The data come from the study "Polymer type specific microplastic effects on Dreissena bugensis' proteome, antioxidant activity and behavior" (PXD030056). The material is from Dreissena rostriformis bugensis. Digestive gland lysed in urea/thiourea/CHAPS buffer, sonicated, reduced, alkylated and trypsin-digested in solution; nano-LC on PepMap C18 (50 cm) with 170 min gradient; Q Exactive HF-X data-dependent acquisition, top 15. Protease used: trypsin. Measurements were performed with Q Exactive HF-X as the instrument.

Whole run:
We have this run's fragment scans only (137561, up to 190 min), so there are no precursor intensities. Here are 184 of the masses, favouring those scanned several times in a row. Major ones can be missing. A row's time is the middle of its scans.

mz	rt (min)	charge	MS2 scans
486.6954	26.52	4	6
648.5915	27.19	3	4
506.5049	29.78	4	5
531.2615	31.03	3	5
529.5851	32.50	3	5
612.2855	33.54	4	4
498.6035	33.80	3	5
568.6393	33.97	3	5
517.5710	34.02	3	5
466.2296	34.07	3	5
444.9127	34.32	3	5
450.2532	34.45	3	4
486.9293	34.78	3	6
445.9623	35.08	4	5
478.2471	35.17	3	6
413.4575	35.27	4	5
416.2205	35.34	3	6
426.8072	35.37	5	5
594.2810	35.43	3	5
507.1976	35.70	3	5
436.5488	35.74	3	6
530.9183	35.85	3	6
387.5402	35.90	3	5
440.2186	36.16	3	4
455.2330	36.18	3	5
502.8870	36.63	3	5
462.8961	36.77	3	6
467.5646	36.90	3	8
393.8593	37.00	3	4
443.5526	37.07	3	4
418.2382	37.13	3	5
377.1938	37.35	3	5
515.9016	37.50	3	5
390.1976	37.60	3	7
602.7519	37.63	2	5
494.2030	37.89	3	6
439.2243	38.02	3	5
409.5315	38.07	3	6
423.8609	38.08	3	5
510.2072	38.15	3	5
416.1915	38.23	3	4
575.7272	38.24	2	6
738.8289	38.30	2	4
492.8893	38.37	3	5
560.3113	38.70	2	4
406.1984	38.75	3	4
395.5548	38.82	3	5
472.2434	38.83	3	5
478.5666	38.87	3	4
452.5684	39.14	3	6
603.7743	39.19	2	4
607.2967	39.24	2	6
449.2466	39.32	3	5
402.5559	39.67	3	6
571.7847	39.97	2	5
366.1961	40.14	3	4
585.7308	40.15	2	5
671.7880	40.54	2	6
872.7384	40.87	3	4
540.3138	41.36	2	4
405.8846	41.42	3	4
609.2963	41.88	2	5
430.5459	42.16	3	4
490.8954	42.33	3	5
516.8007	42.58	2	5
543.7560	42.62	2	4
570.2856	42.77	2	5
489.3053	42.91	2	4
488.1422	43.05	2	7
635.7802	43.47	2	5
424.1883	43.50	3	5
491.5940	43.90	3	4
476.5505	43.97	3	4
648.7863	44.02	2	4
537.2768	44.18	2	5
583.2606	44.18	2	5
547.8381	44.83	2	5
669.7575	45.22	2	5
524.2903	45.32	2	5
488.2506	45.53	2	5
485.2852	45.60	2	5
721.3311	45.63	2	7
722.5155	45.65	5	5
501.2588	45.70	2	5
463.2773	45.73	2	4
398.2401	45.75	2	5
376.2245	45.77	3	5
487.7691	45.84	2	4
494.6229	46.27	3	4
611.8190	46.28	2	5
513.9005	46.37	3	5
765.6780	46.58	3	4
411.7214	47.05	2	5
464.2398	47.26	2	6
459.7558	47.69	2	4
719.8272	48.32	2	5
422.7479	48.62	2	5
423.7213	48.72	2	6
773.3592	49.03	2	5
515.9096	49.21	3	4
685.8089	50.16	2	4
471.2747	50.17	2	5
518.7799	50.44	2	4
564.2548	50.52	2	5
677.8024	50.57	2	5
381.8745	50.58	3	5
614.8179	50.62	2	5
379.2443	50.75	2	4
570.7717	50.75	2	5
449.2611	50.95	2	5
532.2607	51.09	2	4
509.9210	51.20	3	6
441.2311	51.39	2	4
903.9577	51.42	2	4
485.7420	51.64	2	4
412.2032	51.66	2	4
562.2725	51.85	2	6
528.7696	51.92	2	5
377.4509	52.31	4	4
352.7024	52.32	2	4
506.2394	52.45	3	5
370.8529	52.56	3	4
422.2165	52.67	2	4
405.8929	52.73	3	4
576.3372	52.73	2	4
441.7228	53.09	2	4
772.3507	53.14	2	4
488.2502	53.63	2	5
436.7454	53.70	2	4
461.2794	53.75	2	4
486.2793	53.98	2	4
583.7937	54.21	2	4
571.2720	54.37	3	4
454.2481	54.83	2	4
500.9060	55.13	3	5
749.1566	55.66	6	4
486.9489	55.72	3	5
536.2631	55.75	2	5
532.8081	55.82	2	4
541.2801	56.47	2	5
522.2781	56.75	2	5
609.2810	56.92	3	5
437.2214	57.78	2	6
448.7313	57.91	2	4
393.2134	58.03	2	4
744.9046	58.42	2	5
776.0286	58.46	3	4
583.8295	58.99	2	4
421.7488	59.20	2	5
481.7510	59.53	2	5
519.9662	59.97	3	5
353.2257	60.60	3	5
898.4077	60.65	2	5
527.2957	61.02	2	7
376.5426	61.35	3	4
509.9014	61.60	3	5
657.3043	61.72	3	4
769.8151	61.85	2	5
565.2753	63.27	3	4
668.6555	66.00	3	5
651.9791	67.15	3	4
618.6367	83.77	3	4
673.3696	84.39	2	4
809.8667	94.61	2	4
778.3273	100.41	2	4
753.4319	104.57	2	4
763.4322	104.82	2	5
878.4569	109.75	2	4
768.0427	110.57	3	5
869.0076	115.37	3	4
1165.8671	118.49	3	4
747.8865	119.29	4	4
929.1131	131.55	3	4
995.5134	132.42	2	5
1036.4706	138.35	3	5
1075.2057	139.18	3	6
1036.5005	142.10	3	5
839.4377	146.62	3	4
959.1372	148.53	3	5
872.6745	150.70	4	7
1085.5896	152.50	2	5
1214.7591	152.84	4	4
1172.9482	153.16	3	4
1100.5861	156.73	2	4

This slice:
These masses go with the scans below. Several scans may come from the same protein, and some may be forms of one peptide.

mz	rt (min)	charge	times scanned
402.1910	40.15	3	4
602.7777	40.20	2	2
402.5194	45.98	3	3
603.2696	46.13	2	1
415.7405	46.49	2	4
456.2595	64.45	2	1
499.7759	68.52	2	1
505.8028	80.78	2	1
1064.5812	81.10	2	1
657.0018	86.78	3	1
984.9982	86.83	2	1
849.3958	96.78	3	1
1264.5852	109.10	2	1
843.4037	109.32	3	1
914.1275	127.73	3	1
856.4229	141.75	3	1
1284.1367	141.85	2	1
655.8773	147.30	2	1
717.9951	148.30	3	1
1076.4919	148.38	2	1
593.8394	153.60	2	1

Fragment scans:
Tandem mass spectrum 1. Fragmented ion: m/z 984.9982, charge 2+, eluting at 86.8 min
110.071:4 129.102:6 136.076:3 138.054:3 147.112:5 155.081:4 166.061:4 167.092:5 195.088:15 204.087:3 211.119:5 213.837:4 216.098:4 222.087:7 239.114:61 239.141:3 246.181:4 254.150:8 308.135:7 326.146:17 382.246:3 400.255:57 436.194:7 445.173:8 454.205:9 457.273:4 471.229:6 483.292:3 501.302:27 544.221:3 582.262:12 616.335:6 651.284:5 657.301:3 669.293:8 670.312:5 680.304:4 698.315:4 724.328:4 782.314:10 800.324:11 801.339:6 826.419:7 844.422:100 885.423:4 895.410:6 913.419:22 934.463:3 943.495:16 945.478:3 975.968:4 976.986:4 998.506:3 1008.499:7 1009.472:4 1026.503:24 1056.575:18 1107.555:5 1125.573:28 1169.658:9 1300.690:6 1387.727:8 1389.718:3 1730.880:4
Candidate: THSQQSMILVPMDTPGVK
Match probability: 99%
Source protein: Acyl-CoA dehydrogenase (DPMN_187919, A0A9D4DPW6, Dreissena polymorpha)
Matched peaks: imm. H at 110.071 | y1-H2O+ at 129.102 | y1+ at 147.112 | int(PG) at 155.081 | a2+ at 211.119 | int(SQ) at 216.098 | b2+ at 239.114 | y2+ at 246.181 | int(PGV) at 254.150 | b3-H2O+ at 308.135 | b3+ at 326.146 | y4-H2O+ at 382.246 | y4+ at 400.255 | b4-H2O+ at 436.194 | int(PMDT) at 445.173 | b4+ at 454.205 | y5-H2O+ at 483.292 | y5+ at 501.302 | b5+ at 582.262 | y6+ at 616.335 | b6-H2O+ at 651.284 | b6+ at 669.293 | y8-H2O+ at 826.419 | y8+ at 844.422 | a8+ at 885.423 | b8-H2O+ at 895.410 | b8+ at 913.419 | y9+ at 943.495 | a9+ at 998.506 | b9-H2O+ at 1008.499 | b9-NH3+ at 1009.472 | b9+ at 1026.503 | y10+ at 1056.575 | b10-H2O+ at 1107.555 | b10+ at 1125.573 | y11+ at 1169.658 | y12+ at 1300.690 | y13+ at 1387.727 | y16+ at 1730.880

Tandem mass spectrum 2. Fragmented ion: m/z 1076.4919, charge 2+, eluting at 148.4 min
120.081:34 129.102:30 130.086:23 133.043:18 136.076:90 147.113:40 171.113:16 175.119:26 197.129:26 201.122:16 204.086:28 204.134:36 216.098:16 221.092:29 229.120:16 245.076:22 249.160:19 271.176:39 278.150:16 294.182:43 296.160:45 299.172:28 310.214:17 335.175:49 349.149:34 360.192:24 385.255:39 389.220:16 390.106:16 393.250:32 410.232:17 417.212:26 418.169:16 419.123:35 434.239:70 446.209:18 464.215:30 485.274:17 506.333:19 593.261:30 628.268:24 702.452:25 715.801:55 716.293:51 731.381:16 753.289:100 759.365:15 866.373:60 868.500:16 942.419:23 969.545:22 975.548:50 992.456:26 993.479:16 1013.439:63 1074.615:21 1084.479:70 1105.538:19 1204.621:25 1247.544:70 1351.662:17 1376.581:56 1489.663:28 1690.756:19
Candidate: YGAGLSNLEYAFIC(+57.02)EEMGK
Match probability: 99%
Source protein: Acyl-CoA dehydrogenase (DPMN_187919, A0A9D4DPW6, Dreissena polymorpha)
Matched peaks: imm. F at 120.081 | y1-H2O+ at 129.102 | y1-NH3+ at 130.086 | imm. C(cam) at 133.043 | imm. Y at 136.076 | y1+ at 147.113 | int(GL) at 171.113 | int(LS) at 201.122 | y2+ at 204.134 | b2+ at 221.092 | int(GAGL) at 299.172 | y3+ at 335.175 | b4+ at 349.149 | int(C(+57.02)EE) at 419.123 | y4-H2O+ at 446.209 | y4+ at 464.215 | y5+ at 593.261 | y6+ at 753.289 | b8-NH3+ at 759.365 | y7+ at 866.373 | y8+ at 1013.439 | y9+ at 1084.479 | y10+ at 1247.544 | y11+ at 1376.581 | y12+ at 1489.663 | y14+ at 1690.756

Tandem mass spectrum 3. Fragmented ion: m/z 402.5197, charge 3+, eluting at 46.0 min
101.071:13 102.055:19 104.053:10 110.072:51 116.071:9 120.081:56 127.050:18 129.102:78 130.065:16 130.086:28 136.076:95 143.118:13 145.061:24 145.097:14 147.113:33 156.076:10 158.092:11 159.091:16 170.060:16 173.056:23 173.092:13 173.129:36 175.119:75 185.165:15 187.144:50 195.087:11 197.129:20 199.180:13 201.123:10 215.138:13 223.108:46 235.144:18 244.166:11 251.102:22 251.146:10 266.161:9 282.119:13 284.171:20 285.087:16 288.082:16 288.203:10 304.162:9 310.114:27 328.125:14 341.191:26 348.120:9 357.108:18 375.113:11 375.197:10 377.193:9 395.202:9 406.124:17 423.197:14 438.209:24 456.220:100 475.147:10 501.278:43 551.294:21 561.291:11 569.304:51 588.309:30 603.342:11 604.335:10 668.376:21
Candidate: DGDSYVIN(+0.98)GHK
Match probability: 99%
Source protein: Acyl-CoA dehydrogenase (DPMN_187919, A0A9D4DPW6, Dreissena polymorpha)
Matched peaks: imm. H at 110.072 | y1-H2O+ at 129.102 | y1-NH3+ at 130.086 | imm. Y at 136.076 | a2+ at 145.061 | y1+ at 147.113 | b2+ at 173.056 | y2-H2O+ at 266.161 | y2+ at 284.171 | b3+ at 288.082 | int(N(+0.98)GH) at 310.114 | y3+ at 341.191 | b4-H2O+ at 357.108 | b4+ at 375.113 | int(IN(+0.98)GH) at 423.197 | y4-H2O+ at 438.209 | y4+ at 456.220 | y5+ at 569.304 | y6+ at 668.376

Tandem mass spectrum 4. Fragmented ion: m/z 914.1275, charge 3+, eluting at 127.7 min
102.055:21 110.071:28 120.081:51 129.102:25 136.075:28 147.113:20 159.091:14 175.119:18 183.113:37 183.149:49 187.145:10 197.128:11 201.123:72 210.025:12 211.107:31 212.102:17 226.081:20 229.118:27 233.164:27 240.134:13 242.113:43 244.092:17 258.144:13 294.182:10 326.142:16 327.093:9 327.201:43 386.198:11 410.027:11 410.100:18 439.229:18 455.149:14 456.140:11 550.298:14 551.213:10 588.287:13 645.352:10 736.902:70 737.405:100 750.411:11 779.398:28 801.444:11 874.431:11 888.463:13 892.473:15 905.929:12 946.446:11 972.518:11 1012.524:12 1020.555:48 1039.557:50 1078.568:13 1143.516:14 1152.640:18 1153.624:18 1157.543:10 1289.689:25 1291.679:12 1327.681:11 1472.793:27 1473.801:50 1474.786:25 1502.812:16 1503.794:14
Candidate: EVENNDPNNLVNVHIFITQFQQK
Match probability: 99%
Source protein: NAD(P)H oxidase (H2O2-forming) (DPMN_110059, A0A9D4QNJ3, Dreissena polymorpha)
Matched peaks: a1+ at 102.055 | imm. H at 110.071 | imm. F at 120.081 | y1-H2O+ at 129.102 | y1+ at 147.113 | a2+ at 201.123 | b2-H2O+ at 211.107 | b2+ at 229.118 | y2-NH3+ at 258.144 | int(NLV) at 327.201 | y3-NH3+ at 386.198 | int(PNNL) at 439.229 | y4+ at 550.298 | y10++ at 645.352 | y6+ at 779.398 | y13++ at 801.444 | y17++ at 1020.555 | y8+ at 1039.557 | y9+ at 1152.640 | y10+ at 1289.689 | y12+ at 1502.812

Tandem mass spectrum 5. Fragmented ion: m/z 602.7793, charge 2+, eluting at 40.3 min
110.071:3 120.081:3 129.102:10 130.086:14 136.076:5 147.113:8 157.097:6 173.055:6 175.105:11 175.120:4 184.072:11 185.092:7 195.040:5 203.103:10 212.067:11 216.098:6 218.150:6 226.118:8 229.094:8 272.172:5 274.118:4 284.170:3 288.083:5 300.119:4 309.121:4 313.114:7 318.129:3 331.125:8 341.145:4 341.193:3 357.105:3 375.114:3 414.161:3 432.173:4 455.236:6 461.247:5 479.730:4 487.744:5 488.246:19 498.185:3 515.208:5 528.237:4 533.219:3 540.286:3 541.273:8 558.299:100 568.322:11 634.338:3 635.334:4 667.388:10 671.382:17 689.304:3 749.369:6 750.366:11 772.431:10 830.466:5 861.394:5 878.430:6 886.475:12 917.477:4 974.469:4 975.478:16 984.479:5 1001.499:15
Relative to scan 3, the neutral mass is about 0.99 Da lighter. Shared peaks include scan 3's b2+, b3+, b4+, y1+, y2+ and y3+. Shifted by that mass: scan 3's y4+ to 455.236, y5+ to 568.322, y6+ to 667.388.
Candidate: DGDSYVINGHK
Match probability: 90%
Source protein: Acyl-CoA dehydrogenase (DPMN_187919, A0A9D4DPW6, Dreissena polymorpha)
Matched peaks: imm. H at 110.071 | y1-H2O+ at 129.102 | y1-NH3+ at 130.086 | imm. Y at 136.076 | y1+ at 147.113 | b2+ at 173.055 | y2+ at 284.170 | b3+ at 288.083 | y3+ at 341.193 | b4-H2O+ at 357.105 | b4+ at 375.114 | y4+ at 455.236 | y5+ at 568.322 | y6+ at 667.388 | y8+ at 917.477
Another precursor seems to contribute: TTDNTLPGTQR (2+, m/z 602.30): y1+ at 175.120 | b2+ at 203.103 | b3+ at 318.129 | b4+ at 432.173 | y4+ at 461.247 | b5+ at 533.219 | y5+ at 558.299 | y6+ at 671.382 | y7+ at 772.431 | y8+ at 886.475 | y9+ at 1001.499

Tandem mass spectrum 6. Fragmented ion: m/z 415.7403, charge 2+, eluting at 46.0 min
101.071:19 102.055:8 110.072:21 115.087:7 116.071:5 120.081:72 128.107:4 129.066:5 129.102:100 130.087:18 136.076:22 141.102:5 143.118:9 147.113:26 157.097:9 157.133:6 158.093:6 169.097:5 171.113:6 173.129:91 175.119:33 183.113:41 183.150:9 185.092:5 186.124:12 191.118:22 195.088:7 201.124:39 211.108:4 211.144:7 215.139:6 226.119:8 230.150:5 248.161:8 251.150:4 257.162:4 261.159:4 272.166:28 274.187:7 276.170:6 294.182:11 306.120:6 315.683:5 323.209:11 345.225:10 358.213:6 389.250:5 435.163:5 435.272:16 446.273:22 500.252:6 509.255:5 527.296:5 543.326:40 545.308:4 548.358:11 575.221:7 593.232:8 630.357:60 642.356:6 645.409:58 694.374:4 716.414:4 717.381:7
Candidate: TVSPLSAR
Match probability: 60%
Matched peaks: y1-NH3+ at 158.093 | a2+ at 173.129 | y1+ at 175.119 | b2-H2O+ at 183.113 | b2+ at 201.124 | y5++ at 272.166 | y6++ at 315.683 | y4+ at 446.273 | y5+ at 543.326 | y6+ at 630.357

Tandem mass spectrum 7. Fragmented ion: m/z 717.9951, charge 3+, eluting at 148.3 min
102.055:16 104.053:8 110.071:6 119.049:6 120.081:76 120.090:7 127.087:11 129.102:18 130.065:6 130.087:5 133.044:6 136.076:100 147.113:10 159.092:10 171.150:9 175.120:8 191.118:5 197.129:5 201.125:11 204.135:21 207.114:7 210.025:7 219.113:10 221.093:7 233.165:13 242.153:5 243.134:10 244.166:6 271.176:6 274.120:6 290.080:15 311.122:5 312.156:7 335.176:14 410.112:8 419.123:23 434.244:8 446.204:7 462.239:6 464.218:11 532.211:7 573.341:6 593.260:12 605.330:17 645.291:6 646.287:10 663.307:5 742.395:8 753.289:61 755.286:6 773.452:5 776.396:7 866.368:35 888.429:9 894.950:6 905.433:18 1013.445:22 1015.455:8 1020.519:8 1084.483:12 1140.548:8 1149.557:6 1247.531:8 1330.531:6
Same neutral mass as scan 2, at another charge and at about the same time. The peaks in common include scan 2's y2+, y3+, y4+, y5+, y6+, y7+, y8+ and y9+.
Candidate: YGAGLSNLEYAFIC(+57.02)EEMGK
Match probability: 99%
Source protein: Acyl-CoA dehydrogenase (DPMN_187919, A0A9D4DPW6, Dreissena polymorpha)
Matched peaks: imm. E at 102.055 | imm. M at 104.053 | imm. F at 120.081 | y1-H2O+ at 129.102 | y1-NH3+ at 130.087 | imm. C(cam) at 133.044 | imm. Y at 136.076 | y1+ at 147.113 | int(AF-CO) at 191.118 | int(LS) at 201.125 | y2+ at 204.135 | int(AF) at 219.113 | b2+ at 221.093 | int(LE) at 243.134 | b3-H2O+ at 274.120 | int(C(+57.02)E) at 290.080 | y3+ at 335.176 | int(C(+57.02)EE) at 419.123 | a5+ at 434.244 | y4-H2O+ at 446.204 | b5+ at 462.239 | y4+ at 464.218 | int(IC(+57.02)EE) at 532.211 | y5+ at 593.260 | b7-NH3+ at 646.287 | b7+ at 663.307 | y6+ at 753.289 | b8+ at 776.396 | y7+ at 866.368 | b9+ at 905.433 | y8+ at 1013.445 | y9+ at 1084.483

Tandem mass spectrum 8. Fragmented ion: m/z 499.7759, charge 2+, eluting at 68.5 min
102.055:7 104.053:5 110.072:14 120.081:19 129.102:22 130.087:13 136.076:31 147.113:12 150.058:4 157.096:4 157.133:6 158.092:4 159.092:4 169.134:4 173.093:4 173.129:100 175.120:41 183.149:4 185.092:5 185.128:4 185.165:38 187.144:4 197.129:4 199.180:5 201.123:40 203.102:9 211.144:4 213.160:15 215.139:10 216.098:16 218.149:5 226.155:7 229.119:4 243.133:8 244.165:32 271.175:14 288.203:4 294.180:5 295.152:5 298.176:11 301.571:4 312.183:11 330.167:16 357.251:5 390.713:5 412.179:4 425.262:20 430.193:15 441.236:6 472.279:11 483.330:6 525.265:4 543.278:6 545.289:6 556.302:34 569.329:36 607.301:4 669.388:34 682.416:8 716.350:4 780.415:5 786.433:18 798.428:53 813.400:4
Candidate: SLELMIHR
Match probability: 95%
Source protein: Acyl-CoA dehydrogenase (DPMN_187919, A0A9D4DPW6, Dreissena polymorpha)
Matched peaks: imm. E at 102.055 | imm. M at 104.053 | imm. H at 110.072 | y1-NH3+ at 158.092 | a2+ at 173.129 | y1+ at 175.120 | b2+ at 201.123 | int(LE-CO) at 215.139 | int(LE) at 243.133 | y2-NH3+ at 295.152 | y2+ at 312.183 | b3+ at 330.167 | y6-H2O++ at 390.713 | y3+ at 425.262 | y4+ at 556.302 | y5+ at 669.388 | y6-H2O+ at 780.415 | y6+ at 798.428

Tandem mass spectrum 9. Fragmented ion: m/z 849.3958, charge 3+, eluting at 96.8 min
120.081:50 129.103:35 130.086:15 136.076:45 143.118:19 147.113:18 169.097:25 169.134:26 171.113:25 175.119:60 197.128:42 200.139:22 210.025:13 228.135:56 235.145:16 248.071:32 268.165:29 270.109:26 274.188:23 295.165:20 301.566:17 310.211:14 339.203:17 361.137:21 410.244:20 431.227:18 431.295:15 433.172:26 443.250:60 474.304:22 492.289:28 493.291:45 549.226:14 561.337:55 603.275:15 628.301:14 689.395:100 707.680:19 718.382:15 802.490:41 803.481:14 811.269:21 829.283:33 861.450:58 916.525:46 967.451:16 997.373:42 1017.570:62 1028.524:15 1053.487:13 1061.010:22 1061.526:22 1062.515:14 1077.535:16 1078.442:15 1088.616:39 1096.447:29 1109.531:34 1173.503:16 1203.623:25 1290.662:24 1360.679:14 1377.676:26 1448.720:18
Candidate: SC(+57.02)FGM(+15.99)TEPAVASSDATNIQSSIVR via the M+2 peak
Match probability: 99%
Source protein: Acyl-CoA dehydrogenase (DPMN_187919, A0A9D4DPW6, Dreissena polymorpha)
Matched peaks: imm. F at 120.081 | int(AV-CO) at 143.118 | int(PA) at 169.097 | int(AV) at 171.113 | y1+ at 175.119 | int(NI-CO) at 200.139 | int(NI) at 228.135 | b2+ at 248.071 | int(PAV) at 268.165 | y2+ at 274.188 | int(PAVA) at 339.203 | int(ASSD) at 361.137 | y4+ at 474.304 | y5+ at 561.337 | y6+ at 689.395 | y7+ at 802.490 | b7-H2O+ at 811.269 | b7+ at 829.283 | y8+ at 916.525 | b9+ at 997.373 | y9+ at 1017.570 | b10-H2O+ at 1078.442 | y10+ at 1088.616 | b10+ at 1096.447 | y11+ at 1203.623 | y12+ at 1290.662 | y13-NH3+ at 1360.679 | y13+ at 1377.676 | y14+ at 1448.720

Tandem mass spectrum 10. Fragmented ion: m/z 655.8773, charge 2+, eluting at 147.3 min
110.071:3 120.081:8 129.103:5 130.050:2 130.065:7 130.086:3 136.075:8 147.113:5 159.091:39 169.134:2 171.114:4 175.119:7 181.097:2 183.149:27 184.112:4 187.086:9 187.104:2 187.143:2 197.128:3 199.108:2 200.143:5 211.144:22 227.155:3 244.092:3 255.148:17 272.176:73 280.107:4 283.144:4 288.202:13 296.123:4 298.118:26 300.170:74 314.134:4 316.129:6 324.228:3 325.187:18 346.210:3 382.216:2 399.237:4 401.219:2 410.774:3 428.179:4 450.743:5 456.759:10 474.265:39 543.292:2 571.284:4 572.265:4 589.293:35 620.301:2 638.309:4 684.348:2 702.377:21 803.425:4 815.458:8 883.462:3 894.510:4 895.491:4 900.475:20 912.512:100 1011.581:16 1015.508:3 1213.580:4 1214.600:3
Candidate: WLVPLLN(+0.98)GEIR
Match probability: 99%
Source protein: Acyl-CoA dehydrogenase (DPMN_187919, A0A9D4DPW6, Dreissena polymorpha)
Matched peaks: imm. W at 159.091 | int(VP-CO) at 169.134 | y1+ at 175.119 | int(PL-CO) at 183.149 | int(VP) at 197.128 | int(PL) at 211.144 | a2+ at 272.176 | y2+ at 288.202 | b2+ at 300.170 | int(PLL) at 324.228 | b3+ at 399.237 | y8++ at 456.759 | y4+ at 474.265 | y5-H2O+ at 571.284 | y5-NH3+ at 572.265 | y5+ at 589.293 | y6+ at 702.377 | y7+ at 815.458 | b8+ at 894.510 | y8-NH3+ at 895.491 | y8+ at 912.512 | y9+ at 1011.581

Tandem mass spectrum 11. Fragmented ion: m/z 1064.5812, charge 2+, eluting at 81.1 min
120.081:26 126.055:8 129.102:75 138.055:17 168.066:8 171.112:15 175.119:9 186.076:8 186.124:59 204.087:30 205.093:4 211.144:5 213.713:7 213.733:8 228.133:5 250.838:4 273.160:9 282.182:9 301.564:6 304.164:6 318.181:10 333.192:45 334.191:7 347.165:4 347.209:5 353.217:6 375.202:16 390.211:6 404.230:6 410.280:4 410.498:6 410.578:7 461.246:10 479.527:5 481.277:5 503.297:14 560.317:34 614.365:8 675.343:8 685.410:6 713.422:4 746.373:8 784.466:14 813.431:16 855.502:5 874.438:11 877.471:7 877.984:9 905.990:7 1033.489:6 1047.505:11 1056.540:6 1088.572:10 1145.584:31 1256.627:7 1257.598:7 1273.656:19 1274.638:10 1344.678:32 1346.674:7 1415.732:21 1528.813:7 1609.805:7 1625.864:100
Candidate: VAFGKPLAAQGTIQADVAQSR
Match probability: 99%
Source protein: Acyl-CoA dehydrogenase (DPMN_187919, A0A9D4DPW6, Dreissena polymorpha)
Matched peaks: imm. F at 120.081 | b2+ at 171.112 | y1+ at 175.119 | int(GK) at 186.124 | int(PL) at 211.144 | int(PLA) at 282.182 | b3+ at 318.181 | int(FGK) at 333.192 | a4+ at 347.209 | int(PLAA) at 353.217 | b4+ at 375.202 | y3+ at 390.211 | int(AFGK) at 404.230 | y4+ at 461.246 | int(PLAAQ) at 481.277 | b5+ at 503.297 | y5+ at 560.317 | y6+ at 675.343 | b7+ at 713.422 | y7+ at 746.373 | b8+ at 784.466 | y16++ at 813.431 | b9+ at 855.502 | y8+ at 874.438 | y17++ at 877.471 | y18++ at 905.990 | y10+ at 1088.572 | y11+ at 1145.584 | y12-NH3+ at 1256.627 | y12+ at 1273.656 | y13+ at 1344.678 | y14+ at 1415.732 | y15+ at 1528.813 | y16+ at 1625.864

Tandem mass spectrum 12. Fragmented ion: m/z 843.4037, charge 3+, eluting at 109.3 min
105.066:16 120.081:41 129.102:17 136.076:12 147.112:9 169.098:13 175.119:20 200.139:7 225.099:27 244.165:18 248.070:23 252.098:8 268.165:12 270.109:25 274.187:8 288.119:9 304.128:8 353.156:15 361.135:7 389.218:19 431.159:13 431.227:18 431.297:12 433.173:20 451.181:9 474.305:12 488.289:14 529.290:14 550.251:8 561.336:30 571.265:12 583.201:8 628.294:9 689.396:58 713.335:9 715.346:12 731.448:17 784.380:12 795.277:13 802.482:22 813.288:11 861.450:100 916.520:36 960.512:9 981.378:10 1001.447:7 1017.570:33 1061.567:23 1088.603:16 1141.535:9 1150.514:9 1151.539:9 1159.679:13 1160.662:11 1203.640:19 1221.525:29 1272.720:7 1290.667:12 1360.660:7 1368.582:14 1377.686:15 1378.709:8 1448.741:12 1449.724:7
Candidate: SC(+57.02)FGMTEPAVASSDATNIQSSIVR
Match probability: 90%
Source protein: Acyl-CoA dehydrogenase (DPMN_187919, A0A9D4DPW6, Dreissena polymorpha)
Matched peaks: imm. F at 120.081 | y1+ at 175.119 | b2+ at 248.070 | int(PAV) at 268.165 | int(DAT-H2O) at 270.109 | y2+ at 274.187 | int(DAT) at 288.119 | int(ASSD) at 361.135 | y4+ at 474.305 | y5+ at 561.336 | b5+ at 583.201 | y6+ at 689.396 | b7-H2O+ at 795.277 | y7+ at 802.482 | b7+ at 813.288 | y8+ at 916.520 | b9+ at 981.378 | y9+ at 1017.570 | y10+ at 1088.603 | y11+ at 1203.640 | y12+ at 1290.667 | y13-NH3+ at 1360.660 | y13+ at 1377.686 | y14+ at 1448.741

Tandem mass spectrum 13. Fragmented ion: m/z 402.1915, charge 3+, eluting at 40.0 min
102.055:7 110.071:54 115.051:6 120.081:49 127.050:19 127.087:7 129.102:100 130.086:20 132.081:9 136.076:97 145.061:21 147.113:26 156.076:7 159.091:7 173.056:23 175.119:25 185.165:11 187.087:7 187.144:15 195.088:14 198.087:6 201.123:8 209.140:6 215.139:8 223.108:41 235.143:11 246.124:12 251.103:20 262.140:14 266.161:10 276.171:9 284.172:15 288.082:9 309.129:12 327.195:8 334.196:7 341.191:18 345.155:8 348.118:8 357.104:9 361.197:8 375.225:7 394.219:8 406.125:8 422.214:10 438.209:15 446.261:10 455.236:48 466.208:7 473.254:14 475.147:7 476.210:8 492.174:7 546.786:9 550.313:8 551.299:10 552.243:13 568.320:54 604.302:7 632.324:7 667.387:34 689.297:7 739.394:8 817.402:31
Same neutral mass as scan 5, at another charge and at about the same time. Shared peaks include that scan's b2+, b3+, y1+, y2+, y3+, y4+, y5+ and y6+.
Candidate: DGDSYVINGHK
Match probability: 99%
Source protein: Acyl-CoA dehydrogenase (DPMN_187919, A0A9D4DPW6, Dreissena polymorpha)
Matched peaks: imm. H at 110.071 | y1-H2O+ at 129.102 | y1-NH3+ at 130.086 | imm. Y at 136.076 | a2+ at 145.061 | y1+ at 147.113 | b2+ at 173.056 | int(GH) at 195.088 | int(SY-CO) at 223.108 | int(SY) at 251.103 | y2-H2O+ at 266.161 | y2+ at 284.172 | b3+ at 288.082 | int(NGH) at 309.129 | y6++ at 334.196 | y3+ at 341.191 | b4-H2O+ at 357.104 | int(INGH) at 422.214 | y4-NH3+ at 438.209 | y4+ at 455.236 | y5-NH3+ at 551.299 | y5+ at 568.320 | y6+ at 667.387
Another precursor seems to contribute: IFKGQGEALDK (3+, m/z 402.56): y2+ at 262.140 | y3+ at 375.225 | y4+ at 446.261 | y6+ at 632.324 | y8+ at 817.402

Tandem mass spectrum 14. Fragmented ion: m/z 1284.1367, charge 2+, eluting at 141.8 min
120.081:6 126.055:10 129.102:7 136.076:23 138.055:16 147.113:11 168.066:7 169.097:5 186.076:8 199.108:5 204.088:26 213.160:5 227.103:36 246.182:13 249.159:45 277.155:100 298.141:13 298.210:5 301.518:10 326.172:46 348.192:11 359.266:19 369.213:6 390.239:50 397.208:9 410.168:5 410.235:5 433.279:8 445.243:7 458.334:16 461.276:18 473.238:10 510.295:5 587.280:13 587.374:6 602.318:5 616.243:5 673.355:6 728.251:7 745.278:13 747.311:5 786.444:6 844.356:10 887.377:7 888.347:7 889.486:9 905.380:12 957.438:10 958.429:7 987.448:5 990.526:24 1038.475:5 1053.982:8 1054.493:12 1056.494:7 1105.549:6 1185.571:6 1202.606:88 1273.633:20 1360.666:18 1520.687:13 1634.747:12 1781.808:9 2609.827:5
Candidate: YLIAPEVFNC(+57.02)SAPDTGNMEVLVK
Match probability: 90%
Source protein: Acyl-CoA dehydrogenase (DPMN_187919, A0A9D4DPW6, Dreissena polymorpha)
Matched peaks: imm. F at 120.081 | y1-H2O+ at 129.102 | imm. Y at 136.076 | y1+ at 147.113 | int(AP) at 169.097 | int(PE-CO) at 199.108 | int(VL) at 213.160 | int(PE) at 227.103 | y2+ at 246.182 | a2+ at 249.159 | b2+ at 277.155 | int(APE) at 298.141 | int(LIA) at 298.210 | int(PEV) at 326.172 | y3+ at 359.266 | b3+ at 390.239 | int(APEV) at 397.208 | a4+ at 433.279 | y4+ at 458.334 | b4+ at 461.276 | int(PEVF) at 473.238 | int(PEVFN) at 587.280 | y5+ at 587.374 | int(PEVFNC(+57.02)) at 747.311 | b7+ at 786.444 | y8+ at 889.486 | y9+ at 990.526 | y19++ at 1053.982 | y10+ at 1105.549 | y11-NH3+ at 1185.571 | y11+ at 1202.606 | y12+ at 1273.633 | y13+ at 1360.666 | y14+ at 1520.687 | y15+ at 1634.747 | y16+ at 1781.808

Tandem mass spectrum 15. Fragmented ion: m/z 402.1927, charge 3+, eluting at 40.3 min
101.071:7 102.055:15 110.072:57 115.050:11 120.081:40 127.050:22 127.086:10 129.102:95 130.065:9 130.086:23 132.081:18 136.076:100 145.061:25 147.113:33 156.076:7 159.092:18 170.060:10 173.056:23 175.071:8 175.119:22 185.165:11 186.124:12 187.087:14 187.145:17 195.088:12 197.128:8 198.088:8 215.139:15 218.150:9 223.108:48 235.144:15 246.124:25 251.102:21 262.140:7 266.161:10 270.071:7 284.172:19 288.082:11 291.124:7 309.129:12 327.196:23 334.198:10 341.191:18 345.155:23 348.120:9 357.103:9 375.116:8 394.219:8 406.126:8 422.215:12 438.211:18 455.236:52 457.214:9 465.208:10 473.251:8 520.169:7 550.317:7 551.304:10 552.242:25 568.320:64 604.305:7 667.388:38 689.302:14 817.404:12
Same precursor as scan 13 and at about the same time. Shared peaks include scan 13's b3+, y1+, y2+, y3+, y4+, y5+, y6+ and y6++.
Candidate: DGDSYVINGHK
Match probability: 99%
Source protein: Acyl-CoA dehydrogenase (DPMN_187919, A0A9D4DPW6, Dreissena polymorpha)
Matched peaks: imm. H at 110.072 | y1-H2O+ at 129.102 | y1-NH3+ at 130.086 | imm. Y at 136.076 | a2+ at 145.061 | y1+ at 147.113 | b2+ at 173.056 | int(GH) at 195.088 | int(SY-CO) at 223.108 | int(SY) at 251.102 | y2-H2O+ at 266.161 | b3-H2O+ at 270.071 | y2+ at 284.172 | b3+ at 288.082 | int(NGH) at 309.129 | y6++ at 334.198 | y3+ at 341.191 | b4-H2O+ at 357.103 | b4+ at 375.116 | int(INGH) at 422.215 | y4-NH3+ at 438.211 | y4+ at 455.236 | b5-H2O+ at 520.169 | y5+ at 568.320 | y6+ at 667.388

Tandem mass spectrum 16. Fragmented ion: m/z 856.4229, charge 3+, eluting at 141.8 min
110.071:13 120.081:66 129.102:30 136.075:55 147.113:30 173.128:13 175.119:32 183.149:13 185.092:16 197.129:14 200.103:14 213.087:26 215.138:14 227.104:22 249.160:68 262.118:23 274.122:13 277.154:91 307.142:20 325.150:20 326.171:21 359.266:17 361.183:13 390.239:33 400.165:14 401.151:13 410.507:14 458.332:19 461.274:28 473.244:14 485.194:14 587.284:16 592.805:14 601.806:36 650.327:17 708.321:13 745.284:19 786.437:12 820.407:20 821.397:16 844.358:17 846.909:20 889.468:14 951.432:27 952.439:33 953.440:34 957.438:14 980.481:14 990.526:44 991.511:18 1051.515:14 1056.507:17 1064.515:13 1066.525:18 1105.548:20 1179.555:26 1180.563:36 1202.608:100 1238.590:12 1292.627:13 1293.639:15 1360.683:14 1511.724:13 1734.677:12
Same neutral mass as scan 14, in a different charge state and at about the same time. Recurring here: scan 14's y1+, y3+, y4+, y8+, y9+, y10+, y11+ and y13+.
Candidate: YLIAPEVFNC(+57.02)SAPDTGNMEVLVK
Match probability: 99%
Source protein: Acyl-CoA dehydrogenase (DPMN_187919, A0A9D4DPW6, Dreissena polymorpha)
Matched peaks: imm. F at 120.081 | y1-H2O+ at 129.102 | imm. Y at 136.075 | y1+ at 147.113 | int(PD-CO) at 185.092 | int(PD) at 213.087 | int(PE) at 227.104 | a2+ at 249.160 | int(FN) at 262.118 | b2+ at 277.154 | int(PEV) at 326.171 | y3+ at 359.266 | int(VFN) at 361.183 | b3+ at 390.239 | y4+ at 458.332 | b4+ at 461.274 | int(MEVL) at 473.244 | int(PEVFN) at 587.284 | y11-H2O++ at 592.805 | y11++ at 601.806 | b7+ at 786.437 | y8+ at 889.468 | y9+ at 990.526 | y10+ at 1105.548 | y11+ at 1202.608 | y13+ at 1360.683

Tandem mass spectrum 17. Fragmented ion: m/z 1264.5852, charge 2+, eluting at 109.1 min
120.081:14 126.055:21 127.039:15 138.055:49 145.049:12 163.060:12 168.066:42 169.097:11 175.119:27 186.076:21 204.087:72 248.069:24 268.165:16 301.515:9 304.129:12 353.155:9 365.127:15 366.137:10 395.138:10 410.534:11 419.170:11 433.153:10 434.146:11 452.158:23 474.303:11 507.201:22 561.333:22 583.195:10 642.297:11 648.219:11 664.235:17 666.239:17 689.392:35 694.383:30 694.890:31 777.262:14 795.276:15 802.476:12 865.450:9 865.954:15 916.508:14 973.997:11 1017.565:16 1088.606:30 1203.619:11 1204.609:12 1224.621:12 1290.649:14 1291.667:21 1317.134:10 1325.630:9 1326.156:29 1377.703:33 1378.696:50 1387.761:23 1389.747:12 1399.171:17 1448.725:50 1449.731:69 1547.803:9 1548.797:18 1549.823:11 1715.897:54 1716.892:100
Same neutral mass as scan 12, in a different charge state and at about the same time. Shared peaks include scan 12's y7+, y8+, y9+, y10+, y11+, y12+, y13+ and y14+.
Candidate: SC(+57.02)FGMTEPAVASSDATNIQSSIVR
Match probability: 99%
Source protein: Acyl-CoA dehydrogenase (DPMN_187919, A0A9D4DPW6, Dreissena polymorpha)
Matched peaks: imm. F at 120.081 | y1+ at 175.119 | b2+ at 248.069 | int(PAV) at 268.165 | int(C(+57.02)FG) at 365.127 | b3+ at 395.138 | b4-H2O+ at 434.146 | b4+ at 452.158 | y4+ at 474.303 | y5+ at 561.333 | b5+ at 583.195 | b6-H2O+ at 666.239 | y6+ at 689.392 | b7-H2O+ at 795.276 | y7+ at 802.476 | y8+ at 916.508 | y9+ at 1017.565 | y10+ at 1088.606 | y11+ at 1203.619 | y12+ at 1290.649 | y13+ at 1377.703 | y13+ 13C at 1378.696 | y14+ at 1448.725 | y14+ 13C at 1449.731 | y15+ at 1547.803 | y17+ at 1715.897 | y17+ 13C at 1716.892

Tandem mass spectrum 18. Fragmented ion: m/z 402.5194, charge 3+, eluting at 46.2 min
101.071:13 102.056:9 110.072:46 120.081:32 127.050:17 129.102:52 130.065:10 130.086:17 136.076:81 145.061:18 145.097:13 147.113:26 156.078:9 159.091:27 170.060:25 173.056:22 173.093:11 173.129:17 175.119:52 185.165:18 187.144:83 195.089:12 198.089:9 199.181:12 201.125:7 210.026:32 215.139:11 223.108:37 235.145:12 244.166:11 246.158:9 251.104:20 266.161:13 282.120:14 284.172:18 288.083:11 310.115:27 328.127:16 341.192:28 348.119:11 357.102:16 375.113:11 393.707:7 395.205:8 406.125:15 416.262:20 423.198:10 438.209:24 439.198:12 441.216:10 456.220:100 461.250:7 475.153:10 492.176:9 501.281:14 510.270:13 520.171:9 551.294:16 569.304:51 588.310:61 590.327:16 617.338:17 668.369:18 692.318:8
Same precursor as scan 3 and at about the same time. Recurring here: scan 3's b3+, b4+, y1+, y2+, y3+, y4+, y5+ and y6+.
Candidate: DGDSYVIN(+0.98)GHK
Match probability: 99%
Source protein: Acyl-CoA dehydrogenase (DPMN_187919, A0A9D4DPW6, Dreissena polymorpha)
Matched peaks: imm. H at 110.072 | y1-H2O+ at 129.102 | y1-NH3+ at 130.086 | imm. Y at 136.076 | a2+ at 145.061 | y1+ at 147.113 | b2+ at 173.056 | y2-H2O+ at 266.161 | y2+ at 284.172 | b3+ at 288.083 | int(N(+0.98)GH) at 310.115 | y3+ at 341.192 | b4-H2O+ at 357.102 | b4+ at 375.113 | int(IN(+0.98)GH) at 423.198 | y4-H2O+ at 438.209 | y4-NH3+ at 439.198 | y4+ at 456.220 | b5-H2O+ at 520.171 | y5+ at 569.304 | y6+ at 668.369

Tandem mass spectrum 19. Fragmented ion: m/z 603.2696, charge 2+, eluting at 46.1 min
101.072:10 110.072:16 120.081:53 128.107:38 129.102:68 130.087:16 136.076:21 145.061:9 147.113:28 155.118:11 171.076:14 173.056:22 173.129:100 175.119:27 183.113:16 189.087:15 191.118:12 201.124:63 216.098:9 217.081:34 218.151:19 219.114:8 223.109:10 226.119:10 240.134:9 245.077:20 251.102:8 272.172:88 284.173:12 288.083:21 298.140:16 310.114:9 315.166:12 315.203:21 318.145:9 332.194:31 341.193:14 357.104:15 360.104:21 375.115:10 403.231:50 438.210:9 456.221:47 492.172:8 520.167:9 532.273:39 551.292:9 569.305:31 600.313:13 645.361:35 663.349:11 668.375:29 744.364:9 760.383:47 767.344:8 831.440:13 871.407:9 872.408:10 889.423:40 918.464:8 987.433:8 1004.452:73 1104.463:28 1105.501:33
The same neutral mass as scan 18, at another charge and at about the same time. Recurring here: that scan's b3+, b4+, y1+, y2+, y3+, y4+, y5+ and y6+.
Candidate: DGDSYVIN(+0.98)GHK
Match probability: 90%
Source protein: Acyl-CoA dehydrogenase (DPMN_187919, A0A9D4DPW6, Dreissena polymorpha)
Matched peaks: imm. H at 110.072 | y1-H2O+ at 129.102 | y1-NH3+ at 130.087 | imm. Y at 136.076 | a2+ at 145.061 | y1+ at 147.113 | b2+ at 173.056 | y2+ at 284.173 | b3+ at 288.083 | int(N(+0.98)GH) at 310.114 | y3+ at 341.193 | b4-H2O+ at 357.104 | b4+ at 375.115 | y4-H2O+ at 438.210 | y4+ at 456.221 | b5-H2O+ at 520.167 | y5+ at 569.305 | y6+ at 668.375 | y7+ at 831.440 | y8+ at 918.464

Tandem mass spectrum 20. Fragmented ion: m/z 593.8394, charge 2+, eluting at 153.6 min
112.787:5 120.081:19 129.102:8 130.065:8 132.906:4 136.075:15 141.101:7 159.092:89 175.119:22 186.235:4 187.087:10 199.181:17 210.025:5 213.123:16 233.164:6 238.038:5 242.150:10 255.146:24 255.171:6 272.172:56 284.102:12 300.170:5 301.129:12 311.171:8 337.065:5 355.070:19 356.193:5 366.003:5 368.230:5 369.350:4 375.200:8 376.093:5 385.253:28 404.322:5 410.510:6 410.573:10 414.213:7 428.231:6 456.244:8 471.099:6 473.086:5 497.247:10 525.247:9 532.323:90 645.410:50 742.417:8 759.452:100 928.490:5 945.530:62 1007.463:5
Candidate: AGLWNLFLPR
Match probability: 99%
Source protein: Acyl-CoA dehydrogenase (DPMN_187919, A0A9D4DPW6, Dreissena polymorpha)
Matched peaks: imm. F at 120.081 | imm. W at 159.092 | y1+ at 175.119 | b3+ at 242.150 | y2-NH3+ at 255.146 | y2+ at 272.172 | int(LW) at 300.170 | int(WN) at 301.129 | y3-NH3+ at 368.230 | int(NLF) at 375.200 | y3+ at 385.253 | int(LWN) at 414.213 | b4+ at 428.231 | b5-NH3+ at 525.247 | y4+ at 532.323 | y5+ at 645.410 | y6-NH3+ at 742.417 | y6+ at 759.452 | y7+ at 945.530

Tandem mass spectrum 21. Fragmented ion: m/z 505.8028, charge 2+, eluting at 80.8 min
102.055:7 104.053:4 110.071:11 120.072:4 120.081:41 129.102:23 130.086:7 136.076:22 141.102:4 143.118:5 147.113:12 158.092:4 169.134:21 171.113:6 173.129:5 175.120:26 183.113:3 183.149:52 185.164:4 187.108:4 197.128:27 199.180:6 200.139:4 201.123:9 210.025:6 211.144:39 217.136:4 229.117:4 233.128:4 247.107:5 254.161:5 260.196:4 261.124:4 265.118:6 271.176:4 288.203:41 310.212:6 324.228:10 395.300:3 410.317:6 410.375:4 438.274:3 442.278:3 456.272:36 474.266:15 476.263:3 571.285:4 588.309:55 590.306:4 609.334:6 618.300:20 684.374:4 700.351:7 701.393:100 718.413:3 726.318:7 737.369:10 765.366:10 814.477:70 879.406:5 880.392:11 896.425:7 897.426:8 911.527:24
Compared with scan 10, this peptide measures about 300.15 Da lighter. Recurring here: that scan's y1+, y2+ and y4+.
Candidate: VPLLNGEIR
Match probability: 99%
Source protein: Acyl-CoA dehydrogenase (DPMN_187919, A0A9D4DPW6, Dreissena polymorpha)
Matched peaks: imm. E at 102.055 | y1-NH3+ at 158.092 | a2+ at 169.134 | y1+ at 175.120 | int(PL-CO) at 183.149 | b2+ at 197.128 | int(PL) at 211.144 | y2-NH3+ at 271.176 | y2+ at 288.203 | b3+ at 310.212 | int(PLL) at 324.228 | int(PLLN) at 438.274 | y8++ at 456.272 | y4+ at 474.266 | y5-NH3+ at 571.285 | y5+ at 588.309 | y6+ at 701.393 | y7+ at 814.477 | y8+ at 911.527

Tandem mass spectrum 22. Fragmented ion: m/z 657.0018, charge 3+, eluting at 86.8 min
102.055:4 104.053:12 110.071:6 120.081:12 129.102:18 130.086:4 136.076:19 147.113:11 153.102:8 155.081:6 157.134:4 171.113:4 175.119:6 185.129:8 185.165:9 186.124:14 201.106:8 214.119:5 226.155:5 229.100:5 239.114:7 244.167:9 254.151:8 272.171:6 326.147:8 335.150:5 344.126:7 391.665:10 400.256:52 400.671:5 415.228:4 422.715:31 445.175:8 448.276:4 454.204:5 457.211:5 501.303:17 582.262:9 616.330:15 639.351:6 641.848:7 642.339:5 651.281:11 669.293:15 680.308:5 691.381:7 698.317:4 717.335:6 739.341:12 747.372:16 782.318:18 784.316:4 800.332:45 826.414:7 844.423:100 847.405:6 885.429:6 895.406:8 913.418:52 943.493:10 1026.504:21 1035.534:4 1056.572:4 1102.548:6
Same neutral mass as scan 1, at another charge and at about the same time. Recurring here: scan 1's b9+, y1+, y4+, y5+, y6+, y8+, y9+ and y10+.
Candidate: THSQQSMILVPMDTPGVK
Match probability: 99%
Source protein: Acyl-CoA dehydrogenase (DPMN_187919, A0A9D4DPW6, Dreissena polymorpha)
Matched peaks: imm. M at 104.053 | imm. H at 110.071 | y1-H2O+ at 129.102 | y1-NH3+ at 130.086 | y1+ at 147.113 | int(PG) at 155.081 | int(PM-CO) at 201.106 | int(PM) at 229.100 | b2+ at 239.114 | int(PGV) at 254.151 | b3+ at 326.147 | b6++ at 335.150 | int(PMD) at 344.126 | b7-H2O++ at 391.665 | y4+ at 400.256 | b7++ at 400.671 | y8++ at 422.715 | int(PMDT) at 445.175 | b4+ at 454.204 | b8++ at 457.211 | y5+ at 501.303 | b5+ at 582.262 | y6+ at 616.330 | y12-H2O++ at 641.848 | y12-NH3++ at 642.339 | b6-H2O+ at 651.281 | b6+ at 669.293 | y7+ at 747.372 | b7-H2O+ at 782.318 | b7+ at 800.332 | y8-H2O+ at 826.414 | y8+ at 844.423 | a8+ at 885.429 | b8-H2O+ at 895.406 | b8+ at 913.418 | y9+ at 943.493 | b9+ at 1026.504 | y10+ at 1056.572

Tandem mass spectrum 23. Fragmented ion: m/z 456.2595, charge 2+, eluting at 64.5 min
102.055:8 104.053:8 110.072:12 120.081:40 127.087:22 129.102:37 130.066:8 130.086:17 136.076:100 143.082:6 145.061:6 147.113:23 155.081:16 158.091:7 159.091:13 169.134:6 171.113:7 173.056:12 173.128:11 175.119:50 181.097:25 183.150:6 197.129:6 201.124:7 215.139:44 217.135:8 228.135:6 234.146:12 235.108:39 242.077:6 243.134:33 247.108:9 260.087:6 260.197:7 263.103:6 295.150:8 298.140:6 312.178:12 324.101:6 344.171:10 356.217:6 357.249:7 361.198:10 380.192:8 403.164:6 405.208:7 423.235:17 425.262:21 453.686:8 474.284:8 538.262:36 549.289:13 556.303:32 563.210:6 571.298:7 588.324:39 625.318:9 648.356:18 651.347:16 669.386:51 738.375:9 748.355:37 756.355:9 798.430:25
Against scan 8, this peptide measures about 87.03 Da lighter. The peaks in common include scan 8's y1+, y2+, y3+, y4+, y5+ and y6+. Moved by the same mass: that scan's b3+ to 243.134 (b2+ here).
Candidate: LELMIHR
Match probability: 99%
Source protein: Acyl-CoA dehydrogenase (DPMN_187919, A0A9D4DPW6, Dreissena polymorpha)
Matched peaks: imm. E at 102.055 | imm. M at 104.053 | imm. H at 110.072 | y1-NH3+ at 158.091 | y1+ at 175.119 | a2+ at 215.139 | b2+ at 243.134 | y2-NH3+ at 295.150 | y2+ at 312.178 | b3+ at 356.217 | y3+ at 425.262 | y4+ at 556.303 | y5+ at 669.386 | y6+ at 798.430

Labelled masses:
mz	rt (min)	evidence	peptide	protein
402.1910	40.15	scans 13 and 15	DGDSYVINGHK	Acyl-CoA dehydrogenase (A0A9D4DPW6)
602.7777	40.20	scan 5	DGDSYVINGHK	Acyl-CoA dehydrogenase (A0A9D4DPW6)
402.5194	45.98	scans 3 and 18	DGDSYVIN(+0.98)GHK	Acyl-CoA dehydrogenase (A0A9D4DPW6)
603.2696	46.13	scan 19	DGDSYVIN(+0.98)GHK	Acyl-CoA dehydrogenase (A0A9D4DPW6)
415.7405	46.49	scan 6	TVSPLSAR (uncertain)	-
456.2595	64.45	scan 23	LELMIHR	Acyl-CoA dehydrogenase (A0A9D4DPW6)
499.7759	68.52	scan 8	SLELMIHR	Acyl-CoA dehydrogenase (A0A9D4DPW6)
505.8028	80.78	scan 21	VPLLNGEIR	Acyl-CoA dehydrogenase (A0A9D4DPW6)
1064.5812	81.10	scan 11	VAFGKPLAAQGTIQADVAQSR	Acyl-CoA dehydrogenase (A0A9D4DPW6)
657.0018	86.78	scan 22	THSQQSMILVPMDTPGVK	Acyl-CoA dehydrogenase (A0A9D4DPW6)
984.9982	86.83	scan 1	THSQQSMILVPMDTPGVK	Acyl-CoA dehydrogenase (A0A9D4DPW6)
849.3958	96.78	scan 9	SC(+57.02)FGM(+15.99)TEPAVASSDATNIQSSIVR via the M+2 peak	Acyl-CoA dehydrogenase (A0A9D4DPW6)
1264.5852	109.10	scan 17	SC(+57.02)FGMTEPAVASSDATNIQSSIVR	Acyl-CoA dehydrogenase (A0A9D4DPW6)
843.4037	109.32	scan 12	SC(+57.02)FGMTEPAVASSDATNIQSSIVR	Acyl-CoA dehydrogenase (A0A9D4DPW6)
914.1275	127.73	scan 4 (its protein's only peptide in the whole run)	EVENNDPNNLVNVHIFITQFQQK	NAD(P)H oxidase (H2O2-forming) (A0A9D4QNJ3) (rests on one peptide)
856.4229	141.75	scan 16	YLIAPEVFNC(+57.02)SAPDTGNMEVLVK	Acyl-CoA dehydrogenase (A0A9D4DPW6)
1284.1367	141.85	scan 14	YLIAPEVFNC(+57.02)SAPDTGNMEVLVK	Acyl-CoA dehydrogenase (A0A9D4DPW6)
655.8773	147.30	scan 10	WLVPLLN(+0.98)GEIR	Acyl-CoA dehydrogenase (A0A9D4DPW6)
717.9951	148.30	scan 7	YGAGLSNLEYAFIC(+57.02)EEMGK	Acyl-CoA dehydrogenase (A0A9D4DPW6)
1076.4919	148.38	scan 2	YGAGLSNLEYAFIC(+57.02)EEMGK	Acyl-CoA dehydrogenase (A0A9D4DPW6)
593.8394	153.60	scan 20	AGLWNLFLPR	Acyl-CoA dehydrogenase (A0A9D4DPW6)

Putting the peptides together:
- Scans 1, 2, 3, 5, 7, 8, 9, 10, 11, 12, 13, 14, 15, 16, 17, 18, 19, 20, 21, 22 and 23: 11 peptides of Acyl-CoA dehydrogenase (DPMN_187919, A0A9D4DPW6, Dreissena polymorpha). These scans cover residues 66-75, 83-124, 134-179, 205-222, 287-294 and 299-319 of its 416 residues.